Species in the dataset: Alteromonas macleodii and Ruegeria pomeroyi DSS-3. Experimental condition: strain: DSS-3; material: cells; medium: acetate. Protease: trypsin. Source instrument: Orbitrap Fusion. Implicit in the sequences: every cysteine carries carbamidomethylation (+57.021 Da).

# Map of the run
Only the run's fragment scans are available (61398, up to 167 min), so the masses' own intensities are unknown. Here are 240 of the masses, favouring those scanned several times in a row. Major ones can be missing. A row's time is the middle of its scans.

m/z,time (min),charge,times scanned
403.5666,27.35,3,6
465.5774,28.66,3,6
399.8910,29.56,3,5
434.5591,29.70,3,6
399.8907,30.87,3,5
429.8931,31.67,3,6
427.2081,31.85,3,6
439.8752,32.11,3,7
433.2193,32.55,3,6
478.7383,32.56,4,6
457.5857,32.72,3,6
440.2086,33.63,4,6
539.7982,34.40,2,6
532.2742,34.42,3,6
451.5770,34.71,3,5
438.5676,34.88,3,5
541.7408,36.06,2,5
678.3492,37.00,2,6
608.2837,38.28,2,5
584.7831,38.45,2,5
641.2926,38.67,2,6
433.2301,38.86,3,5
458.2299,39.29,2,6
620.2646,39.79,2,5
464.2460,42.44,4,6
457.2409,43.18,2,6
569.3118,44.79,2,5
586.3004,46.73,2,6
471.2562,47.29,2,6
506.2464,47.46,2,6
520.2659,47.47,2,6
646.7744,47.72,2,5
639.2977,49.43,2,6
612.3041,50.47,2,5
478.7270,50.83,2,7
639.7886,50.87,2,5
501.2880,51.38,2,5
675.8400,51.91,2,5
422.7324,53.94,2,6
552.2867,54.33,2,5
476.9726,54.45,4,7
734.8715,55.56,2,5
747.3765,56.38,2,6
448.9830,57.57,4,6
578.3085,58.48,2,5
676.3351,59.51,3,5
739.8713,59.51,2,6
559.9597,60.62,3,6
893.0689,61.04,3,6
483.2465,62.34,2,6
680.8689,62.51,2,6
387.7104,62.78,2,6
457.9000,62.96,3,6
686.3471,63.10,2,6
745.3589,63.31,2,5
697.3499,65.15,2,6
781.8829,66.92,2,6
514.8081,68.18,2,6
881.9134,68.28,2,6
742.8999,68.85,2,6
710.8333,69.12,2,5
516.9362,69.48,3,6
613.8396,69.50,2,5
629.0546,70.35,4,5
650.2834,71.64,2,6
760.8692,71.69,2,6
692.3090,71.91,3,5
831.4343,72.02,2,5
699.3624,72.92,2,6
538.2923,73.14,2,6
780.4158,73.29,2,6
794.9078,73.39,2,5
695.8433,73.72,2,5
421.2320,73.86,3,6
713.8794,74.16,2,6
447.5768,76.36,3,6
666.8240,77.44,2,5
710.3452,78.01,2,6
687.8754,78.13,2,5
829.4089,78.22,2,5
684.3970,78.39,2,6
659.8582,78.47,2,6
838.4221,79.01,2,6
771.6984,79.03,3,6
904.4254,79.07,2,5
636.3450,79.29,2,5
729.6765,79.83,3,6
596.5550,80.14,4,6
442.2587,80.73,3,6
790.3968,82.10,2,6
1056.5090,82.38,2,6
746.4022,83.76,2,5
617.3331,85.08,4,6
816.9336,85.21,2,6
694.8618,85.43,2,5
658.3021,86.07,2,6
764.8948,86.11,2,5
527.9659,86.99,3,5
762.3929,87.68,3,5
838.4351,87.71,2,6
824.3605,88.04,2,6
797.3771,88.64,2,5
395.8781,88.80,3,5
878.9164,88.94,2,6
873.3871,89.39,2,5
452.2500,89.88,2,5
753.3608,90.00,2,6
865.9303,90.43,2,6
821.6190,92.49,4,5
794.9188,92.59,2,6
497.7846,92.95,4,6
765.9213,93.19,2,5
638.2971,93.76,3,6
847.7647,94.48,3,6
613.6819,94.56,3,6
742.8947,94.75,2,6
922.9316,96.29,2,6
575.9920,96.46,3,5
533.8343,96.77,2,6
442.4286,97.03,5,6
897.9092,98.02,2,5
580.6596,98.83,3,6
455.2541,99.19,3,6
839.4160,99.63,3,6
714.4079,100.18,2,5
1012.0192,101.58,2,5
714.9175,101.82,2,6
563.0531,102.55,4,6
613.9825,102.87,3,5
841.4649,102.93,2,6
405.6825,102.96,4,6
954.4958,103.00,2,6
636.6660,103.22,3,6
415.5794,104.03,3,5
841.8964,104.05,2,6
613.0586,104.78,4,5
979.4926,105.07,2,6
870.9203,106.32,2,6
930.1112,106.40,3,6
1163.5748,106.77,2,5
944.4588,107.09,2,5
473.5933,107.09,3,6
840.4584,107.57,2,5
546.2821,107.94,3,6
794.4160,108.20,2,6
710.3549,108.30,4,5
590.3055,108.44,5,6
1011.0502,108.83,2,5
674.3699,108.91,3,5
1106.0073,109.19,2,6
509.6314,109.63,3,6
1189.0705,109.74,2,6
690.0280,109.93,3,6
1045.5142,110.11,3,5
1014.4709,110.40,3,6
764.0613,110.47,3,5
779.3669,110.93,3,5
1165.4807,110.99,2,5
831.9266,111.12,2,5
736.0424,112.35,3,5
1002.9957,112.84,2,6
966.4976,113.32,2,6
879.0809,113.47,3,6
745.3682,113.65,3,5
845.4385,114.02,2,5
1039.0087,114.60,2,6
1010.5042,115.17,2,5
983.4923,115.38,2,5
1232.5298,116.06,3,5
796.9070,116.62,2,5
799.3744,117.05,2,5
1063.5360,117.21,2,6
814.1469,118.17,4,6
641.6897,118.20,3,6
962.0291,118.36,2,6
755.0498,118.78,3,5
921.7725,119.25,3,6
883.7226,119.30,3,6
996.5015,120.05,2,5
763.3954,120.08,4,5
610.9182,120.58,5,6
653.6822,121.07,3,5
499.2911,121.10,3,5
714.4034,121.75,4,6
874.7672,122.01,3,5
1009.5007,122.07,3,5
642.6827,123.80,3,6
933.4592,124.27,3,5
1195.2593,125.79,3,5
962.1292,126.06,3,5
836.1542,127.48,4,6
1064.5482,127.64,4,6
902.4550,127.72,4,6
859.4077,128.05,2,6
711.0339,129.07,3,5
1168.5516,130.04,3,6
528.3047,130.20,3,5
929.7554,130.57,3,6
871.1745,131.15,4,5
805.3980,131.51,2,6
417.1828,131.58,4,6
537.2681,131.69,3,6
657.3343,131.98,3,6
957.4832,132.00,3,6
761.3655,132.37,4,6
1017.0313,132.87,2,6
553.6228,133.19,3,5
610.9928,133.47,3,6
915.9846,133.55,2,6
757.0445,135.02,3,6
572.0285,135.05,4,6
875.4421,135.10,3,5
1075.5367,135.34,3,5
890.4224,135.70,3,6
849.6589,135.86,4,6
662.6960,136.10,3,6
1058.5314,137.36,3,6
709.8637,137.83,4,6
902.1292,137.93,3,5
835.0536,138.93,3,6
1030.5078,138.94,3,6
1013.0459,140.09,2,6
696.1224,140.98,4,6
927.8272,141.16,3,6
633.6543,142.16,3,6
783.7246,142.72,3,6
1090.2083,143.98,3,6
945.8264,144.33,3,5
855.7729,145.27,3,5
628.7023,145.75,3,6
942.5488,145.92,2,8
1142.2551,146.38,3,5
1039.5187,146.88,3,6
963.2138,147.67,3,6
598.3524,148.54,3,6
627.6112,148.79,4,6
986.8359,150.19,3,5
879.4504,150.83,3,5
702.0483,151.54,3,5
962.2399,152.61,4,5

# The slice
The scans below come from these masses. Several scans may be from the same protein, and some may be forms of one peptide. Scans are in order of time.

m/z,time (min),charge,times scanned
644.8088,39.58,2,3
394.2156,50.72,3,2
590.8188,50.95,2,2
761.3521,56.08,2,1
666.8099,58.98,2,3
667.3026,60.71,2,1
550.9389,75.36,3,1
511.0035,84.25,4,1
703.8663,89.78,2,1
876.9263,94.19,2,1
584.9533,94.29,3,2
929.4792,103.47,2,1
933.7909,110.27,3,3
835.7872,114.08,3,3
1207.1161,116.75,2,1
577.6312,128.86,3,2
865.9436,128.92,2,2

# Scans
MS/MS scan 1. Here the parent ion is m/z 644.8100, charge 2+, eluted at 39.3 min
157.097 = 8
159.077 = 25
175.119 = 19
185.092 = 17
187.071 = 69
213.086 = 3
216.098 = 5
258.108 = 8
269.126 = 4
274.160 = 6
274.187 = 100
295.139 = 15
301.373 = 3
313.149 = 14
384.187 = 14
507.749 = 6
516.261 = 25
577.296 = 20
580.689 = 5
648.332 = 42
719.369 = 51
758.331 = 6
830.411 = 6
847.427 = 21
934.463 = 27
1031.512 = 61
Interpreted peaks:
* 175.119 = y1+
* 274.187 = y2+
* 577.296 = y5+
* 648.332 = y6+
* 719.369 = y7+
* 847.427 = y8+
* 934.463 = y9+
* 1031.512 = y10+
* 516.261 = y10++
* 187.071 = b2+
* 258.108 = b3+
* 507.749 = y10-NH3++
* 159.077 = a2+
* 157.097 = internal-PS-CO
* 185.092 = internal-PS
* 216.098 = internal-SQ
* 295.139 = internal-PSQ-H2O
* 313.149 = internal-PSQ
* 384.187 = internal-APSQ
First choice: DAAPSQAASTDVR - high

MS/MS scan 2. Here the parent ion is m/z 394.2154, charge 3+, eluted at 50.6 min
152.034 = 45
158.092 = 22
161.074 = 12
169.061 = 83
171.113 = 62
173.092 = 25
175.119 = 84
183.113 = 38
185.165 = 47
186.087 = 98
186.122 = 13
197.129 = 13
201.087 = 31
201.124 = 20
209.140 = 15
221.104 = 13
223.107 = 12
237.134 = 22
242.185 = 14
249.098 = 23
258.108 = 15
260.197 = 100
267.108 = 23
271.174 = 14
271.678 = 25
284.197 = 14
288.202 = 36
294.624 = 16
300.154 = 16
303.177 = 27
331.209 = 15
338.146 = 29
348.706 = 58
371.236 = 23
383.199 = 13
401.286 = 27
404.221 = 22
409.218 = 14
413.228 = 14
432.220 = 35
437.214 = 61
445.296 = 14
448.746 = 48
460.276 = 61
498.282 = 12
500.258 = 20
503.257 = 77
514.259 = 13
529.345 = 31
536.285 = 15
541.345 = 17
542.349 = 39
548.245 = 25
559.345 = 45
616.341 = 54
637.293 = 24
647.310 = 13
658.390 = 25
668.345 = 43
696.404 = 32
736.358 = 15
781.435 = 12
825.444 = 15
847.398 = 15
Interpreted peaks:
* 260.197 = y2+
* 460.276 = y4+
* 559.345 = y5+
* 696.404 = y6+
* 348.706 = y6++
* 825.444 = y7+
* 413.228 = y7++
* 448.746 = y8++
* 498.282 = y9++
* 186.087 = b2+
* 242.185 = y2-H2O+
* 271.174 = y5-H2O++
* 404.221 = y7-H2O++
* 169.061 = b2-NH3+
* 158.092 = a2+
* 300.154 = internal-VAE
* 338.146 = internal-AEH
* 437.214 = internal-VAEH
First choice: GQVAEHVAELK - high
Likely interfering peptide: GLLAEGAR, charge 2, m/z 393.73; its peaks: b2+ 171.113, y1+ 175.119, b3+ 284.197, y3+ 303.177, y4+ 432.220, y5+ 503.257, y6+ 616.341

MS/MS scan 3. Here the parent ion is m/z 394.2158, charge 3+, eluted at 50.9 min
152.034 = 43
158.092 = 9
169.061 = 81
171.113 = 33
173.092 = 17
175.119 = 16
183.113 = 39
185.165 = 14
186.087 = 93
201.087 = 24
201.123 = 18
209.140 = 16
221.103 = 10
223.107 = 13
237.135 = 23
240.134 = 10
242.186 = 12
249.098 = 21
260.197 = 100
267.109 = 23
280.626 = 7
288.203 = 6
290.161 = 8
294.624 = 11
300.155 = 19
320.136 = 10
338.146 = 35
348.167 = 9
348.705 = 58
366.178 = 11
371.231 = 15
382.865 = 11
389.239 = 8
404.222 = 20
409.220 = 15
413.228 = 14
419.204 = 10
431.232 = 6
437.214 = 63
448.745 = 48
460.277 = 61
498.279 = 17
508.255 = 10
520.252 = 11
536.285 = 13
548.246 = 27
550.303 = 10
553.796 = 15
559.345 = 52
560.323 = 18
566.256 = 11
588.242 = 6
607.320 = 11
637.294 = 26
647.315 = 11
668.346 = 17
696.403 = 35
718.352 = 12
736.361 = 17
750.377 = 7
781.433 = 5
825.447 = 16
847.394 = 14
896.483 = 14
Same precursor as scan 2 and at about the same time. Shared peaks include scan 2's y4+, y5+, y6+, y6++, y7+, y7++, y8++ and y9++.
Interpreted peaks:
* 260.197 = y2+
* 389.239 = y3+
* 460.277 = y4+
* 559.345 = y5+
* 696.403 = y6+
* 348.705 = y6++
* 825.447 = y7+
* 413.228 = y7++
* 896.483 = y8+
* 448.745 = y8++
* 498.279 = y9++
* 186.087 = b2+
* 242.186 = y2-H2O+
* 371.231 = y3-H2O+
* 404.222 = y7-H2O++
* 553.796 = y10-NH3++
* 169.061 = b2-NH3+
* 158.092 = a2+
* 171.113 = internal-VA
* 173.092 = internal-AE-CO
* 201.087 = internal-AE
* 209.140 = internal-HV-CO
* 237.135 = internal-HV
* 249.098 = internal-EH-H2O
* 267.109 = internal-EH
* 300.155 = internal-VAE
* 320.136 = internal-AEH-H2O
* 338.146 = internal-AEH
* 348.167 = internal-EHV-H2O
* 366.178 = internal-EHV
* 437.214 = internal-VAEH
First choice: GQVAEHVAELK - high

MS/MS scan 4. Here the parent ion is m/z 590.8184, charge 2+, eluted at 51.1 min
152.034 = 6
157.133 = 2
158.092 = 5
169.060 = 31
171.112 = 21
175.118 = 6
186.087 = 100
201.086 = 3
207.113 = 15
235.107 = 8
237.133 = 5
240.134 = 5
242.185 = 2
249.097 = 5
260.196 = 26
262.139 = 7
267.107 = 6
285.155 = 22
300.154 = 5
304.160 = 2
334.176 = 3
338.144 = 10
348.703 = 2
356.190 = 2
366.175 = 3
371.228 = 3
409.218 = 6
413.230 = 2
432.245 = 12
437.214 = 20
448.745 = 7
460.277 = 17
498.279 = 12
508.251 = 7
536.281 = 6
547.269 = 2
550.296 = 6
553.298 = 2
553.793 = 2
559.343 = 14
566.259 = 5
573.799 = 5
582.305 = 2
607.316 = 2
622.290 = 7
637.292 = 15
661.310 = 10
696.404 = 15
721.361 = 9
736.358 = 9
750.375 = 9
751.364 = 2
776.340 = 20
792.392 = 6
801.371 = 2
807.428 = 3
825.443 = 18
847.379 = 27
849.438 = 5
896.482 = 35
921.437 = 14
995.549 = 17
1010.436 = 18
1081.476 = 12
Same neutral mass as scan 2, at another charge and at about the same time. The peaks in common include that scan's y4+, y5+, y6+, y6++, y7+, y7++, y8++ and y9++.
Interpreted peaks:
* 260.196 = y2+
* 460.277 = y4+
* 559.343 = y5+
* 696.404 = y6+
* 348.703 = y6++
* 825.443 = y7+
* 413.230 = y7++
* 896.482 = y8+
* 448.745 = y8++
* 995.549 = y9+
* 498.279 = y9++
* 186.087 = b2+
* 285.155 = b3+
* 356.190 = b4+
* 622.290 = b6+
* 721.361 = b7+
* 792.392 = b8+
* 921.437 = b9+
* 242.185 = y2-H2O+
* 371.228 = y3-H2O+
* 807.428 = y7-H2O+
* 553.298 = y10-H2O++
* 553.793 = y10-NH3++
* 169.060 = b2-NH3+
* 158.092 = a2+
* 582.305 = precursor-NH3++
* 171.112 = internal-VA
* 201.086 = internal-AE
* 237.133 = internal-HV
* 249.097 = internal-EH-H2O
* 267.107 = internal-EH
* 300.154 = internal-VAE
* 338.144 = internal-AEH
* 366.175 = internal-EHV
* 437.214 = internal-VAEH
First choice: GQVAEHVAELK - high

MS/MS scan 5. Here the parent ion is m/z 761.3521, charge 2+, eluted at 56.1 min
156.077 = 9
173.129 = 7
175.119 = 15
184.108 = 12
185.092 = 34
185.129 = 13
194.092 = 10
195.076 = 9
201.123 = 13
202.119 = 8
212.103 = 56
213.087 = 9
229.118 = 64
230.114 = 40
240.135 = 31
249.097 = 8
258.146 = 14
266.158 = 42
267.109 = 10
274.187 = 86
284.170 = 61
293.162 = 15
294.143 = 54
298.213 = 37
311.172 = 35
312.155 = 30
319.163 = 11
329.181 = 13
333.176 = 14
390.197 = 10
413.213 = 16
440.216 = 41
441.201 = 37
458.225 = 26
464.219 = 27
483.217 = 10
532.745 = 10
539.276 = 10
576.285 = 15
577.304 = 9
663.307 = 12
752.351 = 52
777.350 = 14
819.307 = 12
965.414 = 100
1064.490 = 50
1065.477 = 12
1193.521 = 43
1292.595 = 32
Interpreted peaks:
* 284.170 = y2+
* 413.213 = y3+
* 576.285 = y4+
* 663.307 = y5+
* 777.350 = y6+
* 965.414 = y8+
* 483.217 = y8++
* 1064.490 = y9+
* 532.745 = y9++
* 1193.521 = y10+
* 1292.595 = y11+
* 230.114 = b2+
* 329.181 = b3+
* 458.225 = b4+
* 212.103 = b2-H2O+
* 213.087 = b2-NH3+
* 311.172 = b3-H2O+
* 312.155 = b3-NH3+
* 440.216 = b4-H2O+
* 441.201 = b4-NH3+
* 539.276 = b5-H2O+
* 202.119 = a2+
* 752.351 = precursor-H2O++
* 173.129 = internal-TV-CO
* 201.123 = internal-TV
* 229.118 = internal-VE
* 249.097 = internal-EH-H2O
* 267.109 = internal-EH
First choice: QTVEVGMNSYEHK - high

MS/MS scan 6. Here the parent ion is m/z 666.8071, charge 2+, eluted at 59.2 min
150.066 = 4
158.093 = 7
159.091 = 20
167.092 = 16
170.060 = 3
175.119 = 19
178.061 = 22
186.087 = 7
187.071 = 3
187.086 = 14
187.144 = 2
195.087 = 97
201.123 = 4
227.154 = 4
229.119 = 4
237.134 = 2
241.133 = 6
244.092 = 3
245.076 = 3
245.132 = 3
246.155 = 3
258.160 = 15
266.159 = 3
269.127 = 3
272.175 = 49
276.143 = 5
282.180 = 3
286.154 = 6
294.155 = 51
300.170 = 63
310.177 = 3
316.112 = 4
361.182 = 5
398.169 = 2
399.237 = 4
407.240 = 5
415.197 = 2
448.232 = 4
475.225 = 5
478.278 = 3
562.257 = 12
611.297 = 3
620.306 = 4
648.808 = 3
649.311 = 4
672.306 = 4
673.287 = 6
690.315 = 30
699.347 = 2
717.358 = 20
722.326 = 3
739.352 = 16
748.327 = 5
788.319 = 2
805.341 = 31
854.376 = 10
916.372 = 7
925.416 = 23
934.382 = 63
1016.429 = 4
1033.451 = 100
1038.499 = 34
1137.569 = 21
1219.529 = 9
Interpreted peaks:
* 175.119 = y1+
* 361.182 = y3+
* 475.225 = y4+
* 562.257 = y5+
* 690.315 = y6+
* 805.341 = y7+
* 934.382 = y8+
* 1033.451 = y9+
* 1219.529 = y10+
* 300.170 = b2+
* 399.237 = b3+
* 158.093 = y1-NH3+
* 286.154 = y2-H2O+
* 672.306 = y6-H2O+
* 673.287 = y6-NH3+
* 788.319 = y7-NH3+
* 916.372 = y8-H2O+
* 1016.429 = y9-NH3+
* 272.175 = a2+
* 187.071 = internal-GE
* 201.123 = internal-VE-CO
* 229.119 = internal-VE
* 244.092 = internal-DQ
* 245.076 = internal-ED
* 415.197 = internal-WVE
* 159.091 = imm(W)
First choice: IWVEDQSNGER - fairly high
Likely interfering peptide: GHVLADQYAMAR, charge 2, m/z 666.33; its peaks: b2+ 195.087, y2+ 246.155, b3+ 294.155, b4+ 407.240, y4+ 448.232, b5+ 478.278, y5+ 611.297, y6+ 739.352, y7+ 854.376, y8+ 925.416, y9+ 1038.499, y10+ 1137.569

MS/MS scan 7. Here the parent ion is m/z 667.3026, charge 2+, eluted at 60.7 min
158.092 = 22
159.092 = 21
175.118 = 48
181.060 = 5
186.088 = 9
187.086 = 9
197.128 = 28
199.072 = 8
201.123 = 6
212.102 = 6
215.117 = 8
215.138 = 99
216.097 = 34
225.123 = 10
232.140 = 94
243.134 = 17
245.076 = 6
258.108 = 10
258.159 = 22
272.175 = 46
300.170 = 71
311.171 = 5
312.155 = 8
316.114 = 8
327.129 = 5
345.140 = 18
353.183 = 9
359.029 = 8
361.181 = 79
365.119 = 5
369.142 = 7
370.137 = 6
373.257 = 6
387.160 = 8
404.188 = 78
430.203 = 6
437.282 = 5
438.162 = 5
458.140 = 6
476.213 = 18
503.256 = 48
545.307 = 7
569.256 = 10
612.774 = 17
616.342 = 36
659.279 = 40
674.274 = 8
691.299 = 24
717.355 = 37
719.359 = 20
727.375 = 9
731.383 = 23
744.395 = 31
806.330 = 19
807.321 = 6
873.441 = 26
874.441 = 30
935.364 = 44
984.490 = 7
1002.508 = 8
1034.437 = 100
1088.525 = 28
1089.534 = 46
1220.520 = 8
Relative to scan 6, this peptide measures about 0.99 Da heavier. Shared peaks include scan 6's b2+, y1+ and y3+. Moved by the same mass: scan 6's y4+ to 476.213, y6+ to 691.299, y7+ to 806.330, y8+ to 935.364, y9+ to 1034.437.
Interpreted peaks:
* 175.118 = y1+
* 361.181 = y3+
* 476.213 = y4+
* 691.299 = y6+
* 806.330 = y7+
* 935.364 = y8+
* 1034.437 = y9+
* 1220.520 = y10+
* 300.170 = b2+
* 158.092 = y1-NH3+
* 674.274 = y6-NH3+
* 272.175 = a2+
* 159.092 = imm(W)
First choice: IWVEDQSN[Deamidated]GER - high

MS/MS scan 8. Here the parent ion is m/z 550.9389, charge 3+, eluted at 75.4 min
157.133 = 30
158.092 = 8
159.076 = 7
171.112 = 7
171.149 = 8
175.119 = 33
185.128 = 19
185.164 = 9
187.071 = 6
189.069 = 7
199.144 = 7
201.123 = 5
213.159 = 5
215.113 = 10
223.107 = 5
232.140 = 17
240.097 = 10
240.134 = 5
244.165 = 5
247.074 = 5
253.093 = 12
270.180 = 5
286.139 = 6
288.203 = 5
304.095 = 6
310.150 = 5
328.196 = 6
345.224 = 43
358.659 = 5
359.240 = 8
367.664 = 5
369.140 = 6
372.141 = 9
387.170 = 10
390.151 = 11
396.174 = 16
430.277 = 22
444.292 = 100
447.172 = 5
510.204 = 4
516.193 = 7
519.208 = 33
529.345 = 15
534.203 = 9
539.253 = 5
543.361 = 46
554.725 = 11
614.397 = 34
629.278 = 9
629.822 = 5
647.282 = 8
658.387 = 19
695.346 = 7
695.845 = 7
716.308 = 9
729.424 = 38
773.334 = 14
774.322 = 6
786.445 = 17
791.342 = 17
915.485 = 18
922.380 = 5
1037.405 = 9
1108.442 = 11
Interpreted peaks:
* 175.119 = y1+
* 232.140 = y2+
* 345.224 = y3+
* 444.292 = y4+
* 543.361 = y5+
* 614.397 = y6+
* 729.424 = y7+
* 253.093 = b2+
* 390.151 = b3+
* 447.172 = b4+
* 534.203 = b5+
* 647.282 = b6+
* 367.664 = b7++
* 791.342 = b8+
* 396.174 = b8++
* 922.380 = b9+
* 1037.405 = b10+
* 519.208 = b10++
* 1108.442 = b11+
* 554.725 = b11++
* 158.092 = y1-NH3+
* 215.113 = y2-NH3+
* 328.196 = y3-NH3+
* 372.141 = b3-H2O+
* 516.193 = b5-H2O+
* 629.278 = b6-H2O+
* 716.308 = b7-H2O+
* 358.659 = b7-H2O++
* 773.334 = b8-H2O+
* 387.170 = b8-H2O++
* 510.204 = b10-H2O++
* 159.076 = internal-DA-CO
* 171.112 = internal-AV
* 171.149 = internal-VV-CO
* 185.164 = internal-VI-CO
* 187.071 = internal-DA
* 189.069 = internal-GM
* 199.144 = internal-VV
* 201.123 = internal-SL
* 213.159 = internal-VI
* 247.074 = internal-MD
* 270.180 = internal-AVV
* 286.139 = internal-DAV
* 304.095 = internal-GMD
First choice: DHHGSLSGMDAVVIGR - high

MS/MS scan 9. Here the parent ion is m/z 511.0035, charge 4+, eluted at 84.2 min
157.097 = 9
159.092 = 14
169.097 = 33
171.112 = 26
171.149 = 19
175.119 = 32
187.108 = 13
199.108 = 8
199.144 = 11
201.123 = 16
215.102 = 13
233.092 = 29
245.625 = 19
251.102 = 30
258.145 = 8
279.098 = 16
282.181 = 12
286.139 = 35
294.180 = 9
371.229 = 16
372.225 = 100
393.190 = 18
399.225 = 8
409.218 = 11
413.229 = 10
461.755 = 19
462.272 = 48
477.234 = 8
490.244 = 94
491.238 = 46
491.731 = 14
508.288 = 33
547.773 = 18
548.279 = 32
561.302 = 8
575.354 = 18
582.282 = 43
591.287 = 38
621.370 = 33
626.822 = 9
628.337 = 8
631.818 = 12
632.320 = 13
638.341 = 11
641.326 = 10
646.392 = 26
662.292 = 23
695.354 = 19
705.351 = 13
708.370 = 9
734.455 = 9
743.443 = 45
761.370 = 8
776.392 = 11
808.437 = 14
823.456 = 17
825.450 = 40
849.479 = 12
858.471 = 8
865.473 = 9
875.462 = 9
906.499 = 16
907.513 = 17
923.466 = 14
Interpreted peaks:
* 175.119 = y1+
* 393.190 = y3+
* 490.244 = y4+
* 245.625 = y4++
* 662.292 = y6+
* 761.370 = y7+
* 491.238 = b8++
* 547.773 = b9++
* 591.287 = b10++
* 776.392 = b14++
* 582.282 = b10-H2O++
* 631.818 = b11-H2O++
* 632.320 = b11-NH3++
First choice: HGEERPFQLSVVGDPSMR - medium; or HGEERPFQLSVVGDPAM[Oxidation]R - very low

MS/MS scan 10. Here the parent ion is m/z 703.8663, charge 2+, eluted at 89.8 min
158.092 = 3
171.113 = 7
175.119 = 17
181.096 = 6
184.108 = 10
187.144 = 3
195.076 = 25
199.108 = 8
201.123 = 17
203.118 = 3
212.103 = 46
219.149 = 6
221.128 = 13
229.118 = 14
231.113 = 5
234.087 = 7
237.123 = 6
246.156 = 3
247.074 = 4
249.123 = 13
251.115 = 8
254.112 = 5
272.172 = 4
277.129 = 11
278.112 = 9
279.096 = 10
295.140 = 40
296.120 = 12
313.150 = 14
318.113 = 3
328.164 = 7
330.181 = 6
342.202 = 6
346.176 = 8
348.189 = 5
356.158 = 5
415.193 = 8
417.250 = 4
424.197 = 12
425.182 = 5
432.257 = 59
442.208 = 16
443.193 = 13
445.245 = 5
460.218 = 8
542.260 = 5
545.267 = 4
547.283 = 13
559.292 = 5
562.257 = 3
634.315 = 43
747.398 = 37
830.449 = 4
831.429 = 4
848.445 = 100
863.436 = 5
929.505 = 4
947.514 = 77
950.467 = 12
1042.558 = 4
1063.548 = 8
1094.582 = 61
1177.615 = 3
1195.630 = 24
Interpreted peaks:
* 175.119 = y1+
* 432.257 = y4+
* 547.283 = y5+
* 634.315 = y6+
* 747.398 = y7+
* 848.445 = y8+
* 947.514 = y9+
* 1094.582 = y10+
* 1195.630 = y11+
* 212.103 = b2+
* 313.150 = b3+
* 460.218 = b4+
* 559.292 = b5+
* 158.092 = y1-NH3+
* 929.505 = y9-H2O+
* 1177.615 = y11-H2O+
* 195.076 = b2-NH3+
* 295.140 = b3-H2O+
* 296.120 = b3-NH3+
* 442.208 = b4-H2O+
* 443.193 = b4-NH3+
* 542.260 = b5-NH3+
* 184.108 = a2+
* 171.113 = internal-PT-CO
* 181.096 = internal-PT-H2O
* 199.108 = internal-PT
* 201.123 = internal-VT
* 221.128 = internal-TF-CO
* 231.113 = internal-TF-H2O
* 249.123 = internal-TF
* 328.164 = internal-PTF-H2O
* 330.181 = internal-TFV-H2O
* 346.176 = internal-PTF
* 348.189 = internal-TFV
* 445.245 = internal-PTFV
First choice: NPTFVTLSDGSIR - high

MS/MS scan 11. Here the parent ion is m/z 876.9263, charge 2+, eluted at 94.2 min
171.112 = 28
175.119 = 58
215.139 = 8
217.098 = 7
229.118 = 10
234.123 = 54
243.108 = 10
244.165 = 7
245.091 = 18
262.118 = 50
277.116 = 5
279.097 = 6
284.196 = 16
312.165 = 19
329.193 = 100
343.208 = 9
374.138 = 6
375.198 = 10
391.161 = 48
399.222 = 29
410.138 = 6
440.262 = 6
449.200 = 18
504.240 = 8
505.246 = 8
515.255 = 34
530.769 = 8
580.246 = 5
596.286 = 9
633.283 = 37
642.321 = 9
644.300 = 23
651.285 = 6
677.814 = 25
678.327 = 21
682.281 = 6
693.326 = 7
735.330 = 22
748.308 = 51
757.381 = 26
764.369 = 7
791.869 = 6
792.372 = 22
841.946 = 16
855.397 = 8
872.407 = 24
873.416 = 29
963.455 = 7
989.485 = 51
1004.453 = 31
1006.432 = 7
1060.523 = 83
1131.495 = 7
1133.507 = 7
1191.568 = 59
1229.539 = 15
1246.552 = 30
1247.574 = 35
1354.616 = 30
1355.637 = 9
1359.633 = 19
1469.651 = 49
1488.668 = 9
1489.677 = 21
Interpreted peaks:
* 175.119 = y1+
* 375.198 = y3+
* 504.240 = y4+
* 633.283 = y5+
* 748.308 = y6+
* 989.485 = y8+
* 1060.523 = y9+
* 530.769 = y9++
* 1191.568 = y10+
* 596.286 = y10++
* 1354.616 = y11+
* 677.814 = y11++
* 1469.651 = y12+
* 735.330 = y12++
* 791.869 = y13++
* 171.112 = b2+
* 284.196 = b3+
* 399.222 = b4+
* 693.326 = b6+
* 764.369 = b7+
* 229.118 = internal-ID
* 279.097 = internal-DY
* 410.138 = internal-DYM
First choice: GLIDYMALKDEEAER - high

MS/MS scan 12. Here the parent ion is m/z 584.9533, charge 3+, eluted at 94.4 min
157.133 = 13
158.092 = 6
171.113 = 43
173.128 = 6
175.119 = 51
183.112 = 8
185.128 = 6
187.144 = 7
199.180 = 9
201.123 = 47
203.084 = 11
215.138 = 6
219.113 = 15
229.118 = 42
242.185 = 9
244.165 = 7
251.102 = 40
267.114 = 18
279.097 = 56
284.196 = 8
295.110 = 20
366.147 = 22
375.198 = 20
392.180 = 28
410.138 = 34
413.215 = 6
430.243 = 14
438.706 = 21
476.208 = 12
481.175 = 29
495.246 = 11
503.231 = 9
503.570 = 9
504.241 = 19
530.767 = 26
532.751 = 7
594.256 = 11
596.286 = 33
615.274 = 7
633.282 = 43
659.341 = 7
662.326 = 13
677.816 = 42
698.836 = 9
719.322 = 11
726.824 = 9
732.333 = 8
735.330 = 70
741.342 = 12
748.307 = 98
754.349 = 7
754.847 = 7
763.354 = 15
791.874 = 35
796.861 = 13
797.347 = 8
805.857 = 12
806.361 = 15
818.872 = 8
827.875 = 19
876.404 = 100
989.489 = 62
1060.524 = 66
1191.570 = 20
Same neutral mass as scan 11, at another charge and at about the same time. Recurring here: scan 11's y8+, y9+, y9++, y10+, y10++, y11++, y12++ and y13++.
Interpreted peaks:
* 175.119 = y1+
* 375.198 = y3+
* 504.241 = y4+
* 633.282 = y5+
* 748.307 = y6+
* 876.404 = y7+
* 438.706 = y7++
* 989.489 = y8+
* 495.246 = y8++
* 1060.524 = y9+
* 530.767 = y9++
* 1191.570 = y10+
* 596.286 = y10++
* 677.816 = y11++
* 735.330 = y12++
* 791.874 = y13++
* 171.113 = b2+
* 284.196 = b3+
* 158.092 = y1-NH3+
* 615.274 = y5-H2O+
* 366.147 = y6-NH3++
* 726.824 = y12-NH3++
* 157.133 = internal-AL-CO
* 185.128 = internal-AL
* 201.123 = internal-ID-CO
* 203.084 = internal-MA
* 229.118 = internal-ID
* 242.185 = internal-LK
* 251.102 = internal-DY-CO
* 267.114 = internal-YM-CO
* 279.097 = internal-DY
* 295.110 = internal-YM
* 392.180 = internal-IDY
* 410.138 = internal-DYM
* 481.175 = internal-DYMA
First choice: GLIDYMALKDEEAER - high

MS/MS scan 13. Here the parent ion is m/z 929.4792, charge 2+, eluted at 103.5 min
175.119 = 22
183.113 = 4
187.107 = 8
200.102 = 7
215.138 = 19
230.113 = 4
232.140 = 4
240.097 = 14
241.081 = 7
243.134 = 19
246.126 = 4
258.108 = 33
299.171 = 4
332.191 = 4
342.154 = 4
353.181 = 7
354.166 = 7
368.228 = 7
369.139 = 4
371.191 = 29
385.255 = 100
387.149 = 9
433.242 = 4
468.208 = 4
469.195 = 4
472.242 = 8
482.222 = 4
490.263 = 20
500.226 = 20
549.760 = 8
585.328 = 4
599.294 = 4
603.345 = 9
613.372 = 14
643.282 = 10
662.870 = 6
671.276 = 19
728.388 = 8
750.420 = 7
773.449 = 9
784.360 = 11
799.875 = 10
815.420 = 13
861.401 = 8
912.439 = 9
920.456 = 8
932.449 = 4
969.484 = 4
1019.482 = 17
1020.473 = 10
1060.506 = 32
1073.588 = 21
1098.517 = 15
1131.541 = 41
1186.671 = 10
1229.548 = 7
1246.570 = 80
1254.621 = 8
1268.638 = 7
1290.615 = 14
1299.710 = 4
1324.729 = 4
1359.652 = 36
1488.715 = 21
Interpreted peaks:
* 332.191 = y3+
* 433.242 = y4+
* 490.263 = y5+
* 603.345 = y6+
* 773.449 = y8+
* 1073.588 = y11+
* 1186.671 = y12+
* 387.149 = b4+
* 671.276 = b6+
* 784.360 = b7+
* 1254.621 = b12+
* 472.242 = y5-H2O+
* 585.328 = y6-H2O+
* 369.139 = b4-H2O+
* 187.107 = a2+
* 643.282 = a6+
* 920.456 = precursor-NH3++
First choice: DVDGFHISNVGLLGTGQK as its M+1 isotope - fairly high

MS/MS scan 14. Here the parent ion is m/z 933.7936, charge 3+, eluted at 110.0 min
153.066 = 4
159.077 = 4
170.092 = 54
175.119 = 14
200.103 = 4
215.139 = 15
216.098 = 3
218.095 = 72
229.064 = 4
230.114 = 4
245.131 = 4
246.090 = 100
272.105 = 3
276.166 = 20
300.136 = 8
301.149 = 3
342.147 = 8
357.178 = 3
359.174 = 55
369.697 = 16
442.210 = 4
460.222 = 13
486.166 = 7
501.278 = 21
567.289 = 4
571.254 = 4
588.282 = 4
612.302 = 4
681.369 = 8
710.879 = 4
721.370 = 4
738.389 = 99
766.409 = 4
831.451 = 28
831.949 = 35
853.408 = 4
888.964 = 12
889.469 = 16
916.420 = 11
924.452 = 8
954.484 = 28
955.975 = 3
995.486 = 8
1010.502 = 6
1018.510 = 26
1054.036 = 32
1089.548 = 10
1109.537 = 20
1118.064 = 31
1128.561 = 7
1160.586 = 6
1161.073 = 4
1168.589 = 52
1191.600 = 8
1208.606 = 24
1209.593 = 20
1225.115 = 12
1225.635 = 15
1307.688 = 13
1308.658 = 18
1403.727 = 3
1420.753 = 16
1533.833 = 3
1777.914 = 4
Interpreted peaks: no assignments
First choice: no reliable match

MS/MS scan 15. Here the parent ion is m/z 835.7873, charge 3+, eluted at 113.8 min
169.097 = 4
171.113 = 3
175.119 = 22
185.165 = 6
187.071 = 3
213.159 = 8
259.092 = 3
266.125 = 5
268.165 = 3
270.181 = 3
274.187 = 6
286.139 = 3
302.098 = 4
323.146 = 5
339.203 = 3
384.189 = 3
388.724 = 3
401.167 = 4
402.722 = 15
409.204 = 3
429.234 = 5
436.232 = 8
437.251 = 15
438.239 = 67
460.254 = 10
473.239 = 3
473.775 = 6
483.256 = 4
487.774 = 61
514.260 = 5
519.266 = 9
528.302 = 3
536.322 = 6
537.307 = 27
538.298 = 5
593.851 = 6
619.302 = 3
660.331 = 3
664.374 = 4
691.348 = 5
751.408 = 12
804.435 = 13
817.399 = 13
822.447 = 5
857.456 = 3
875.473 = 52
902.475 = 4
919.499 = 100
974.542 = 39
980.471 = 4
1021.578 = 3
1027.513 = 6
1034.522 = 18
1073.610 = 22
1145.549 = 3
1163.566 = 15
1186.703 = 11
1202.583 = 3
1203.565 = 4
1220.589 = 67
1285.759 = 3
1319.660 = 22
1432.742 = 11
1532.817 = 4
Interpreted peaks:
* 175.119 = y1+
* 274.187 = y2+
* 437.251 = y3+
* 536.322 = y4+
* 664.374 = y5+
* 751.408 = y6+
* 822.447 = y7+
* 919.499 = y8+
* 460.254 = y8++
* 1034.522 = y9+
* 1163.566 = y10+
* 1220.589 = y11+
* 1319.660 = y12+
* 660.331 = y12++
* 1432.742 = y13+
* 266.125 = b3+
* 323.146 = b4+
* 436.232 = b5+
* 691.348 = b8+
* 804.435 = b9+
* 402.722 = b9++
* 875.473 = b10+
* 438.239 = b10++
* 974.542 = b11+
* 487.774 = b11++
* 1073.610 = b12+
* 537.307 = b12++
* 1186.703 = b13+
* 593.851 = b13++
* 1285.759 = b14+
* 902.475 = y8-NH3+
* 1145.549 = y10-H2O+
* 1202.583 = y11-H2O+
* 1203.565 = y11-NH3+
* 519.266 = b6-H2O+
* 857.456 = b10-H2O+
* 429.234 = b10-H2O++
* 528.302 = b12-H2O++
* 169.097 = internal-PA
* 171.113 = internal-GI
* 185.165 = internal-VL-CO
* 187.071 = internal-GE
* 213.159 = internal-VL
* 268.165 = internal-PGL
* 270.181 = internal-AVV
* 286.139 = internal-VGE
* 302.098 = internal-GED
* 339.203 = internal-PGLA
* 384.189 = internal-PASQ
* 401.167 = internal-VGED
* 483.256 = internal-PASQV
First choice: AGHGITPGLAVVLVGEDPASQVYVR - high

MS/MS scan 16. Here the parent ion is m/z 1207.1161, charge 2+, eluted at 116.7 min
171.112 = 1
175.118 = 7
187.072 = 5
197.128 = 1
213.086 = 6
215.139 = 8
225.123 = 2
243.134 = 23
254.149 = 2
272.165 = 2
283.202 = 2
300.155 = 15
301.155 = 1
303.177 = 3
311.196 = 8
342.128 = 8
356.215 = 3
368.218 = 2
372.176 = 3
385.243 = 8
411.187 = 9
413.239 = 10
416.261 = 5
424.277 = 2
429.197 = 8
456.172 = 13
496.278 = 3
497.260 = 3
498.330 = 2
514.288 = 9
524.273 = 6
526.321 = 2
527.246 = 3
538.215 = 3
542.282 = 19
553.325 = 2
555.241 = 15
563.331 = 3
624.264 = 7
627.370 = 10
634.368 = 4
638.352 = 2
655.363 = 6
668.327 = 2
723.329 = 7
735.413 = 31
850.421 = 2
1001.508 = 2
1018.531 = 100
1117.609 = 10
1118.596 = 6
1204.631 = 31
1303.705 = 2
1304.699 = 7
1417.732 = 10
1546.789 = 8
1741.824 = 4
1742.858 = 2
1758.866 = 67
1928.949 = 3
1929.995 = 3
Interpreted peaks:
* 175.118 = y1+
* 303.177 = y2+
* 416.261 = y3+
* 563.331 = y4+
* 634.368 = y5+
* 735.413 = y6+
* 1018.531 = y9+
* 1117.609 = y10+
* 1204.631 = y11+
* 1303.705 = y12+
* 1417.732 = y13+
* 1546.789 = y14+
* 1758.866 = y16+
* 1928.949 = y18+
* 243.134 = b2+
* 356.215 = b3+
* 542.282 = b5+
* 655.363 = b6+
* 1001.508 = y9-NH3+
* 1741.824 = y16-NH3+
* 225.123 = b2-H2O+
* 524.273 = b5-H2O+
* 215.139 = a2+
* 514.288 = a5+
* 627.370 = a6+
* 171.112 = internal-GL
* 187.072 = internal-EG
* 197.128 = internal-VP
* 213.086 = internal-PD
* 300.155 = internal-LEG
* 342.128 = internal-PDE
* 372.176 = internal-ELE
* 413.239 = internal-LEGL
* 429.197 = internal-ELEG
* 456.172 = internal-PDEN
* 555.241 = internal-PDENV
First choice: IELEGLPDENVSVPADTAFLQR - high

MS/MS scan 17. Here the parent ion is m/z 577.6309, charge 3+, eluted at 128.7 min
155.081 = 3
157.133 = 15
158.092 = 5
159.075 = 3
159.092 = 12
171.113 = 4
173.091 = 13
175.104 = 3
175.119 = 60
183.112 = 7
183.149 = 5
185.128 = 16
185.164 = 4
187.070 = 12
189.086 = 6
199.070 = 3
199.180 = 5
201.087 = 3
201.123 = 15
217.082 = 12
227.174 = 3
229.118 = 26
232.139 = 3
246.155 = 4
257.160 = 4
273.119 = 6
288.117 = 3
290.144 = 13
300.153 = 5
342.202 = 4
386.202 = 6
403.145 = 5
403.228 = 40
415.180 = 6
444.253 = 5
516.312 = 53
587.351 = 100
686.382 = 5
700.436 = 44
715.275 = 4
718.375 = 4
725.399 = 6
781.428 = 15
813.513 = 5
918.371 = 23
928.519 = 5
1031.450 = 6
Interpreted peaks:
* 175.119 = y1+
* 290.144 = y2+
* 403.228 = y3+
* 516.312 = y4+
* 587.351 = y5+
* 700.436 = y6+
* 813.513 = y7+
* 229.118 = b2+
* 300.153 = b3+
* 415.180 = b4+
* 918.371 = b9+
* 1031.450 = b10+
* 158.092 = y1-NH3+
* 273.119 = y2-NH3+
* 386.202 = y3-NH3+
* 342.202 = y6-NH3++
* 201.123 = a2+
* 157.133 = internal-LA-CO
* 159.075 = internal-DA-CO
* 173.091 = internal-EA-CO
* 185.128 = internal-LA
* 187.070 = internal-DA
* 189.086 = internal-TS
* 199.070 = internal-DT-H2O
* 199.180 = internal-LL-CO
* 201.087 = internal-EA
* 217.082 = internal-DT
* 227.174 = internal-LL
* 288.117 = internal-ADT
* 403.145 = internal-DADT
First choice: LDADTSEADLLALIDR - high

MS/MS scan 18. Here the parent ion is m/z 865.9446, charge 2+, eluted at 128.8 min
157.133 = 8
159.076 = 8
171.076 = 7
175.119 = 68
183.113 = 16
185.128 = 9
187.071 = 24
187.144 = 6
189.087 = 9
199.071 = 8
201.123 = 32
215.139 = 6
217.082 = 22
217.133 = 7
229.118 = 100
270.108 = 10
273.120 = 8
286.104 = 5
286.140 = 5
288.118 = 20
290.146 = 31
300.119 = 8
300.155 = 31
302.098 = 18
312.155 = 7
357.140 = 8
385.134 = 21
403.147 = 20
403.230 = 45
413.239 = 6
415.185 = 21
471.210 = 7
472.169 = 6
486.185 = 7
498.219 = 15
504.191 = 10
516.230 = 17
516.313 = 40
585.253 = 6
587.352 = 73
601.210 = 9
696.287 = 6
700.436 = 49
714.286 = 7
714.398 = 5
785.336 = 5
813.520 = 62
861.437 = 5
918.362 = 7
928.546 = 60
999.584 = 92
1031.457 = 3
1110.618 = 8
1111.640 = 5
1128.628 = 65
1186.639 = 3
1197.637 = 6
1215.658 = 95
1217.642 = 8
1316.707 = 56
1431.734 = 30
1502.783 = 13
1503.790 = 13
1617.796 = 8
Same neutral mass as scan 17, at another charge and at about the same time. Shared peaks include that scan's b10+, y1+, y2+, y3+, y4+, y5+, y6+ and y7+.
Interpreted peaks:
* 175.119 = y1+
* 290.146 = y2+
* 403.230 = y3+
* 516.313 = y4+
* 587.352 = y5+
* 700.436 = y6+
* 813.520 = y7+
* 928.546 = y8+
* 999.584 = y9+
* 1128.628 = y10+
* 1215.658 = y11+
* 1316.707 = y12+
* 1431.734 = y13+
* 1502.783 = y14+
* 1617.796 = y15+
* 229.118 = b2+
* 300.155 = b3+
* 415.185 = b4+
* 516.230 = b5+
* 918.362 = b9+
* 1031.457 = b10+
* 273.120 = y2-NH3+
* 1110.618 = y10-H2O+
* 1197.637 = y11-H2O+
* 498.219 = b5-H2O+
* 585.253 = b6-H2O+
* 785.336 = b8-H2O+
* 201.123 = a2+
* 157.133 = internal-LA-CO
* 159.076 = internal-DA-CO
* 171.076 = internal-TS-H2O
* 185.128 = internal-LA
* 187.071 = internal-DA
* 189.087 = internal-TS
* 199.071 = internal-DT-H2O
* 217.082 = internal-DT
* 270.108 = internal-ADT-H2O
* 288.118 = internal-ADT
* 302.098 = internal-DAD
* 403.147 = internal-DADT
* 413.239 = internal-ADLL
* 1503.790 = y14+ isotope
First choice: LDADTSEADLLALIDR - high

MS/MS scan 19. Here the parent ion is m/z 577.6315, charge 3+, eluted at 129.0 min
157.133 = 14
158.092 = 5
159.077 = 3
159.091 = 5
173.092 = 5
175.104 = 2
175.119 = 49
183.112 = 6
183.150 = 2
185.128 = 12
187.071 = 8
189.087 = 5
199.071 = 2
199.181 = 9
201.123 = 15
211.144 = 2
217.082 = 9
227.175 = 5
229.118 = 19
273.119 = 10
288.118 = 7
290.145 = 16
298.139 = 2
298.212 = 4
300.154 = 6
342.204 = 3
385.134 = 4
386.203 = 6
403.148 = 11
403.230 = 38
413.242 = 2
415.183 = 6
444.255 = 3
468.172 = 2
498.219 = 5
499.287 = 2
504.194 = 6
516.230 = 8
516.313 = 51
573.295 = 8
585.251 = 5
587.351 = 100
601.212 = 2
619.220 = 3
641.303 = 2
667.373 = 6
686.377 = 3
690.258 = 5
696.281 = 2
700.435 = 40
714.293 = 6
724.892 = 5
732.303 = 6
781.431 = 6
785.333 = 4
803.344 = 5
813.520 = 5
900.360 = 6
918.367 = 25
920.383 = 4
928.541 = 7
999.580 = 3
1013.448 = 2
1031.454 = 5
The same precursor as scan 17 and at about the same time. Recurring here: that scan's b10+, y1+, y2+, y3+, y4+, y5+, y6+ and y7+.
Interpreted peaks:
* 175.119 = y1+
* 290.145 = y2+
* 403.230 = y3+
* 516.313 = y4+
* 587.351 = y5+
* 700.435 = y6+
* 813.520 = y7+
* 928.541 = y8+
* 999.580 = y9+
* 229.118 = b2+
* 300.154 = b3+
* 415.183 = b4+
* 516.230 = b5+
* 732.303 = b7+
* 803.344 = b8+
* 918.367 = b9+
* 1031.454 = b10+
* 158.092 = y1-NH3+
* 273.119 = y2-NH3+
* 386.203 = y3-NH3+
* 499.287 = y4-NH3+
* 342.204 = y6-NH3++
* 498.219 = b5-H2O+
* 585.251 = b6-H2O+
* 714.293 = b7-H2O+
* 785.333 = b8-H2O+
* 900.360 = b9-H2O+
* 1013.448 = b10-H2O+
* 201.123 = a2+
* 157.133 = internal-LA-CO
* 159.077 = internal-DA-CO
* 185.128 = internal-LA
* 187.071 = internal-DA
* 189.087 = internal-TS
* 199.071 = internal-DT-H2O
* 199.181 = internal-LL-CO
* 217.082 = internal-DT
* 227.175 = internal-LL
* 288.118 = internal-ADT
* 298.212 = internal-LLA
* 403.148 = internal-DADT
* 413.242 = internal-ADLL
First choice: LDADTSEADLLALIDR - high

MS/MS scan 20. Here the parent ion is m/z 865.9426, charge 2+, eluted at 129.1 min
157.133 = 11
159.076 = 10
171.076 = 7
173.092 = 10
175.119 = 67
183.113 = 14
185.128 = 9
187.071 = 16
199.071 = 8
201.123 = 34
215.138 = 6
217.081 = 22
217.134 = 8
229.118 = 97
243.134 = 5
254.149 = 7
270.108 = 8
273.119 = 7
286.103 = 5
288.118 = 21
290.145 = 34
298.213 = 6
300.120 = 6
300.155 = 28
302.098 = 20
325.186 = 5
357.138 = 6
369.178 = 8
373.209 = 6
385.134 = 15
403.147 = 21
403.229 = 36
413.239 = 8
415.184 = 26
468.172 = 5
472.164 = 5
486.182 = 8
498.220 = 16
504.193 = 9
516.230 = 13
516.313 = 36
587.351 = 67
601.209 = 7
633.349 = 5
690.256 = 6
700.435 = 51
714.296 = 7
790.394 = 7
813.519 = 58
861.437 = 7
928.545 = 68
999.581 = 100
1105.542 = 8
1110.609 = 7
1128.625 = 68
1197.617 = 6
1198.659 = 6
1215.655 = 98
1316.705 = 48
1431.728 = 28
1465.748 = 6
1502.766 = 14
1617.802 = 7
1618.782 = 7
Same neutral mass as scan 17, at another charge and at about the same time. The peaks in common include that scan's b4+, y1+, y2+, y3+, y4+, y5+, y6+ and y7+.
Interpreted peaks:
* 175.119 = y1+
* 290.145 = y2+
* 403.229 = y3+
* 516.313 = y4+
* 587.351 = y5+
* 700.435 = y6+
* 813.519 = y7+
* 928.545 = y8+
* 999.581 = y9+
* 1128.625 = y10+
* 1215.655 = y11+
* 1316.705 = y12+
* 1431.728 = y13+
* 1502.766 = y14+
* 1617.802 = y15+
* 229.118 = b2+
* 300.155 = b3+
* 415.184 = b4+
* 516.230 = b5+
* 273.119 = y2-NH3+
* 1110.609 = y10-H2O+
* 498.220 = b5-H2O+
* 714.296 = b7-H2O+
* 201.123 = a2+
* 157.133 = internal-LA-CO
* 159.076 = internal-DA-CO
* 185.128 = internal-LA
* 187.071 = internal-DA
* 199.071 = internal-DT-H2O
* 217.081 = internal-DT
* 270.108 = internal-ADT-H2O
* 288.118 = internal-ADT
* 298.213 = internal-LLA
* 302.098 = internal-DAD
* 403.147 = internal-DADT
* 413.239 = internal-ADLL
First choice: LDADTSEADLLALIDR - high

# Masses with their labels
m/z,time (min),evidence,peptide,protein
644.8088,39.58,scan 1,DAAPSQAASTDVR,"Iron-sulfur-binding protein, RdxA/RdxB/FixG family (Q5LMP1)"
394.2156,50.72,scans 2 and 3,GQVAEHVAELK,folD1
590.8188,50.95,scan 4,GQVAEHVAELK,folD1
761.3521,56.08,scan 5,QTVEVGMNSYEHK,folD1
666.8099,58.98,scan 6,IWVEDQSNGER,"Iron-sulfur-binding protein, RdxA/RdxB/FixG family (Q5LMP1)"
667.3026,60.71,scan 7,IWVEDQSN[Deamidated]GER,"Iron-sulfur-binding protein, RdxA/RdxB/FixG family (Q5LMP1)"
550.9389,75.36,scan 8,DHHGSLSGMDAVVIGR,folD1
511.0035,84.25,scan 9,HGEERPFQLSVVGDPSMR (uncertain),"Iron-sulfur-binding protein, RdxA/RdxB/FixG family (Q5LMP1), if the peptide is right"
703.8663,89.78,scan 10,NPTFVTLSDGSIR,"Iron-sulfur-binding protein, RdxA/RdxB/FixG family (Q5LMP1)"
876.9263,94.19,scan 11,GLIDYMALKDEEAER,"Iron-sulfur-binding protein, RdxA/RdxB/FixG family (Q5LMP1)"
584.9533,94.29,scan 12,GLIDYMALKDEEAER,"Iron-sulfur-binding protein, RdxA/RdxB/FixG family (Q5LMP1)"
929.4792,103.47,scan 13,DVDGFHISNVGLLGTGQK as its M+1 isotope,folD1
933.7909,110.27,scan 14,unknown,-
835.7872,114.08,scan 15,AGHGITPGLAVVLVGEDPASQVYVR,folD1
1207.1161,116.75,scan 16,IELEGLPDENVSVPADTAFLQR,"Iron-sulfur-binding protein, RdxA/RdxB/FixG family (Q5LMP1)"
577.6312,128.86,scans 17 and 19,LDADTSEADLLALIDR,folD1
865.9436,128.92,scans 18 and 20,LDADTSEADLLALIDR,folD1

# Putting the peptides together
- Scans 1, 6, 7, 10, 11, 12 and 16: 5 peptides of Iron-sulfur-binding protein, RdxA/RdxB/FixG family (SPO3522, Q5LMP1). These scans cover residues 306-320, 370-382, 411-432 and 440-463 of its 475 residues. Scan 9 may belong here too.
- Scans 2, 3, 4, 5, 8, 13, 15, 17, 18, 19 and 20: 6 peptides of Bifunctional protein FolD 1/3 (folD1, Q5LNV2). These scans cover residues 17-52, 57-85, 119-136 and 152-167 of its 296 residues.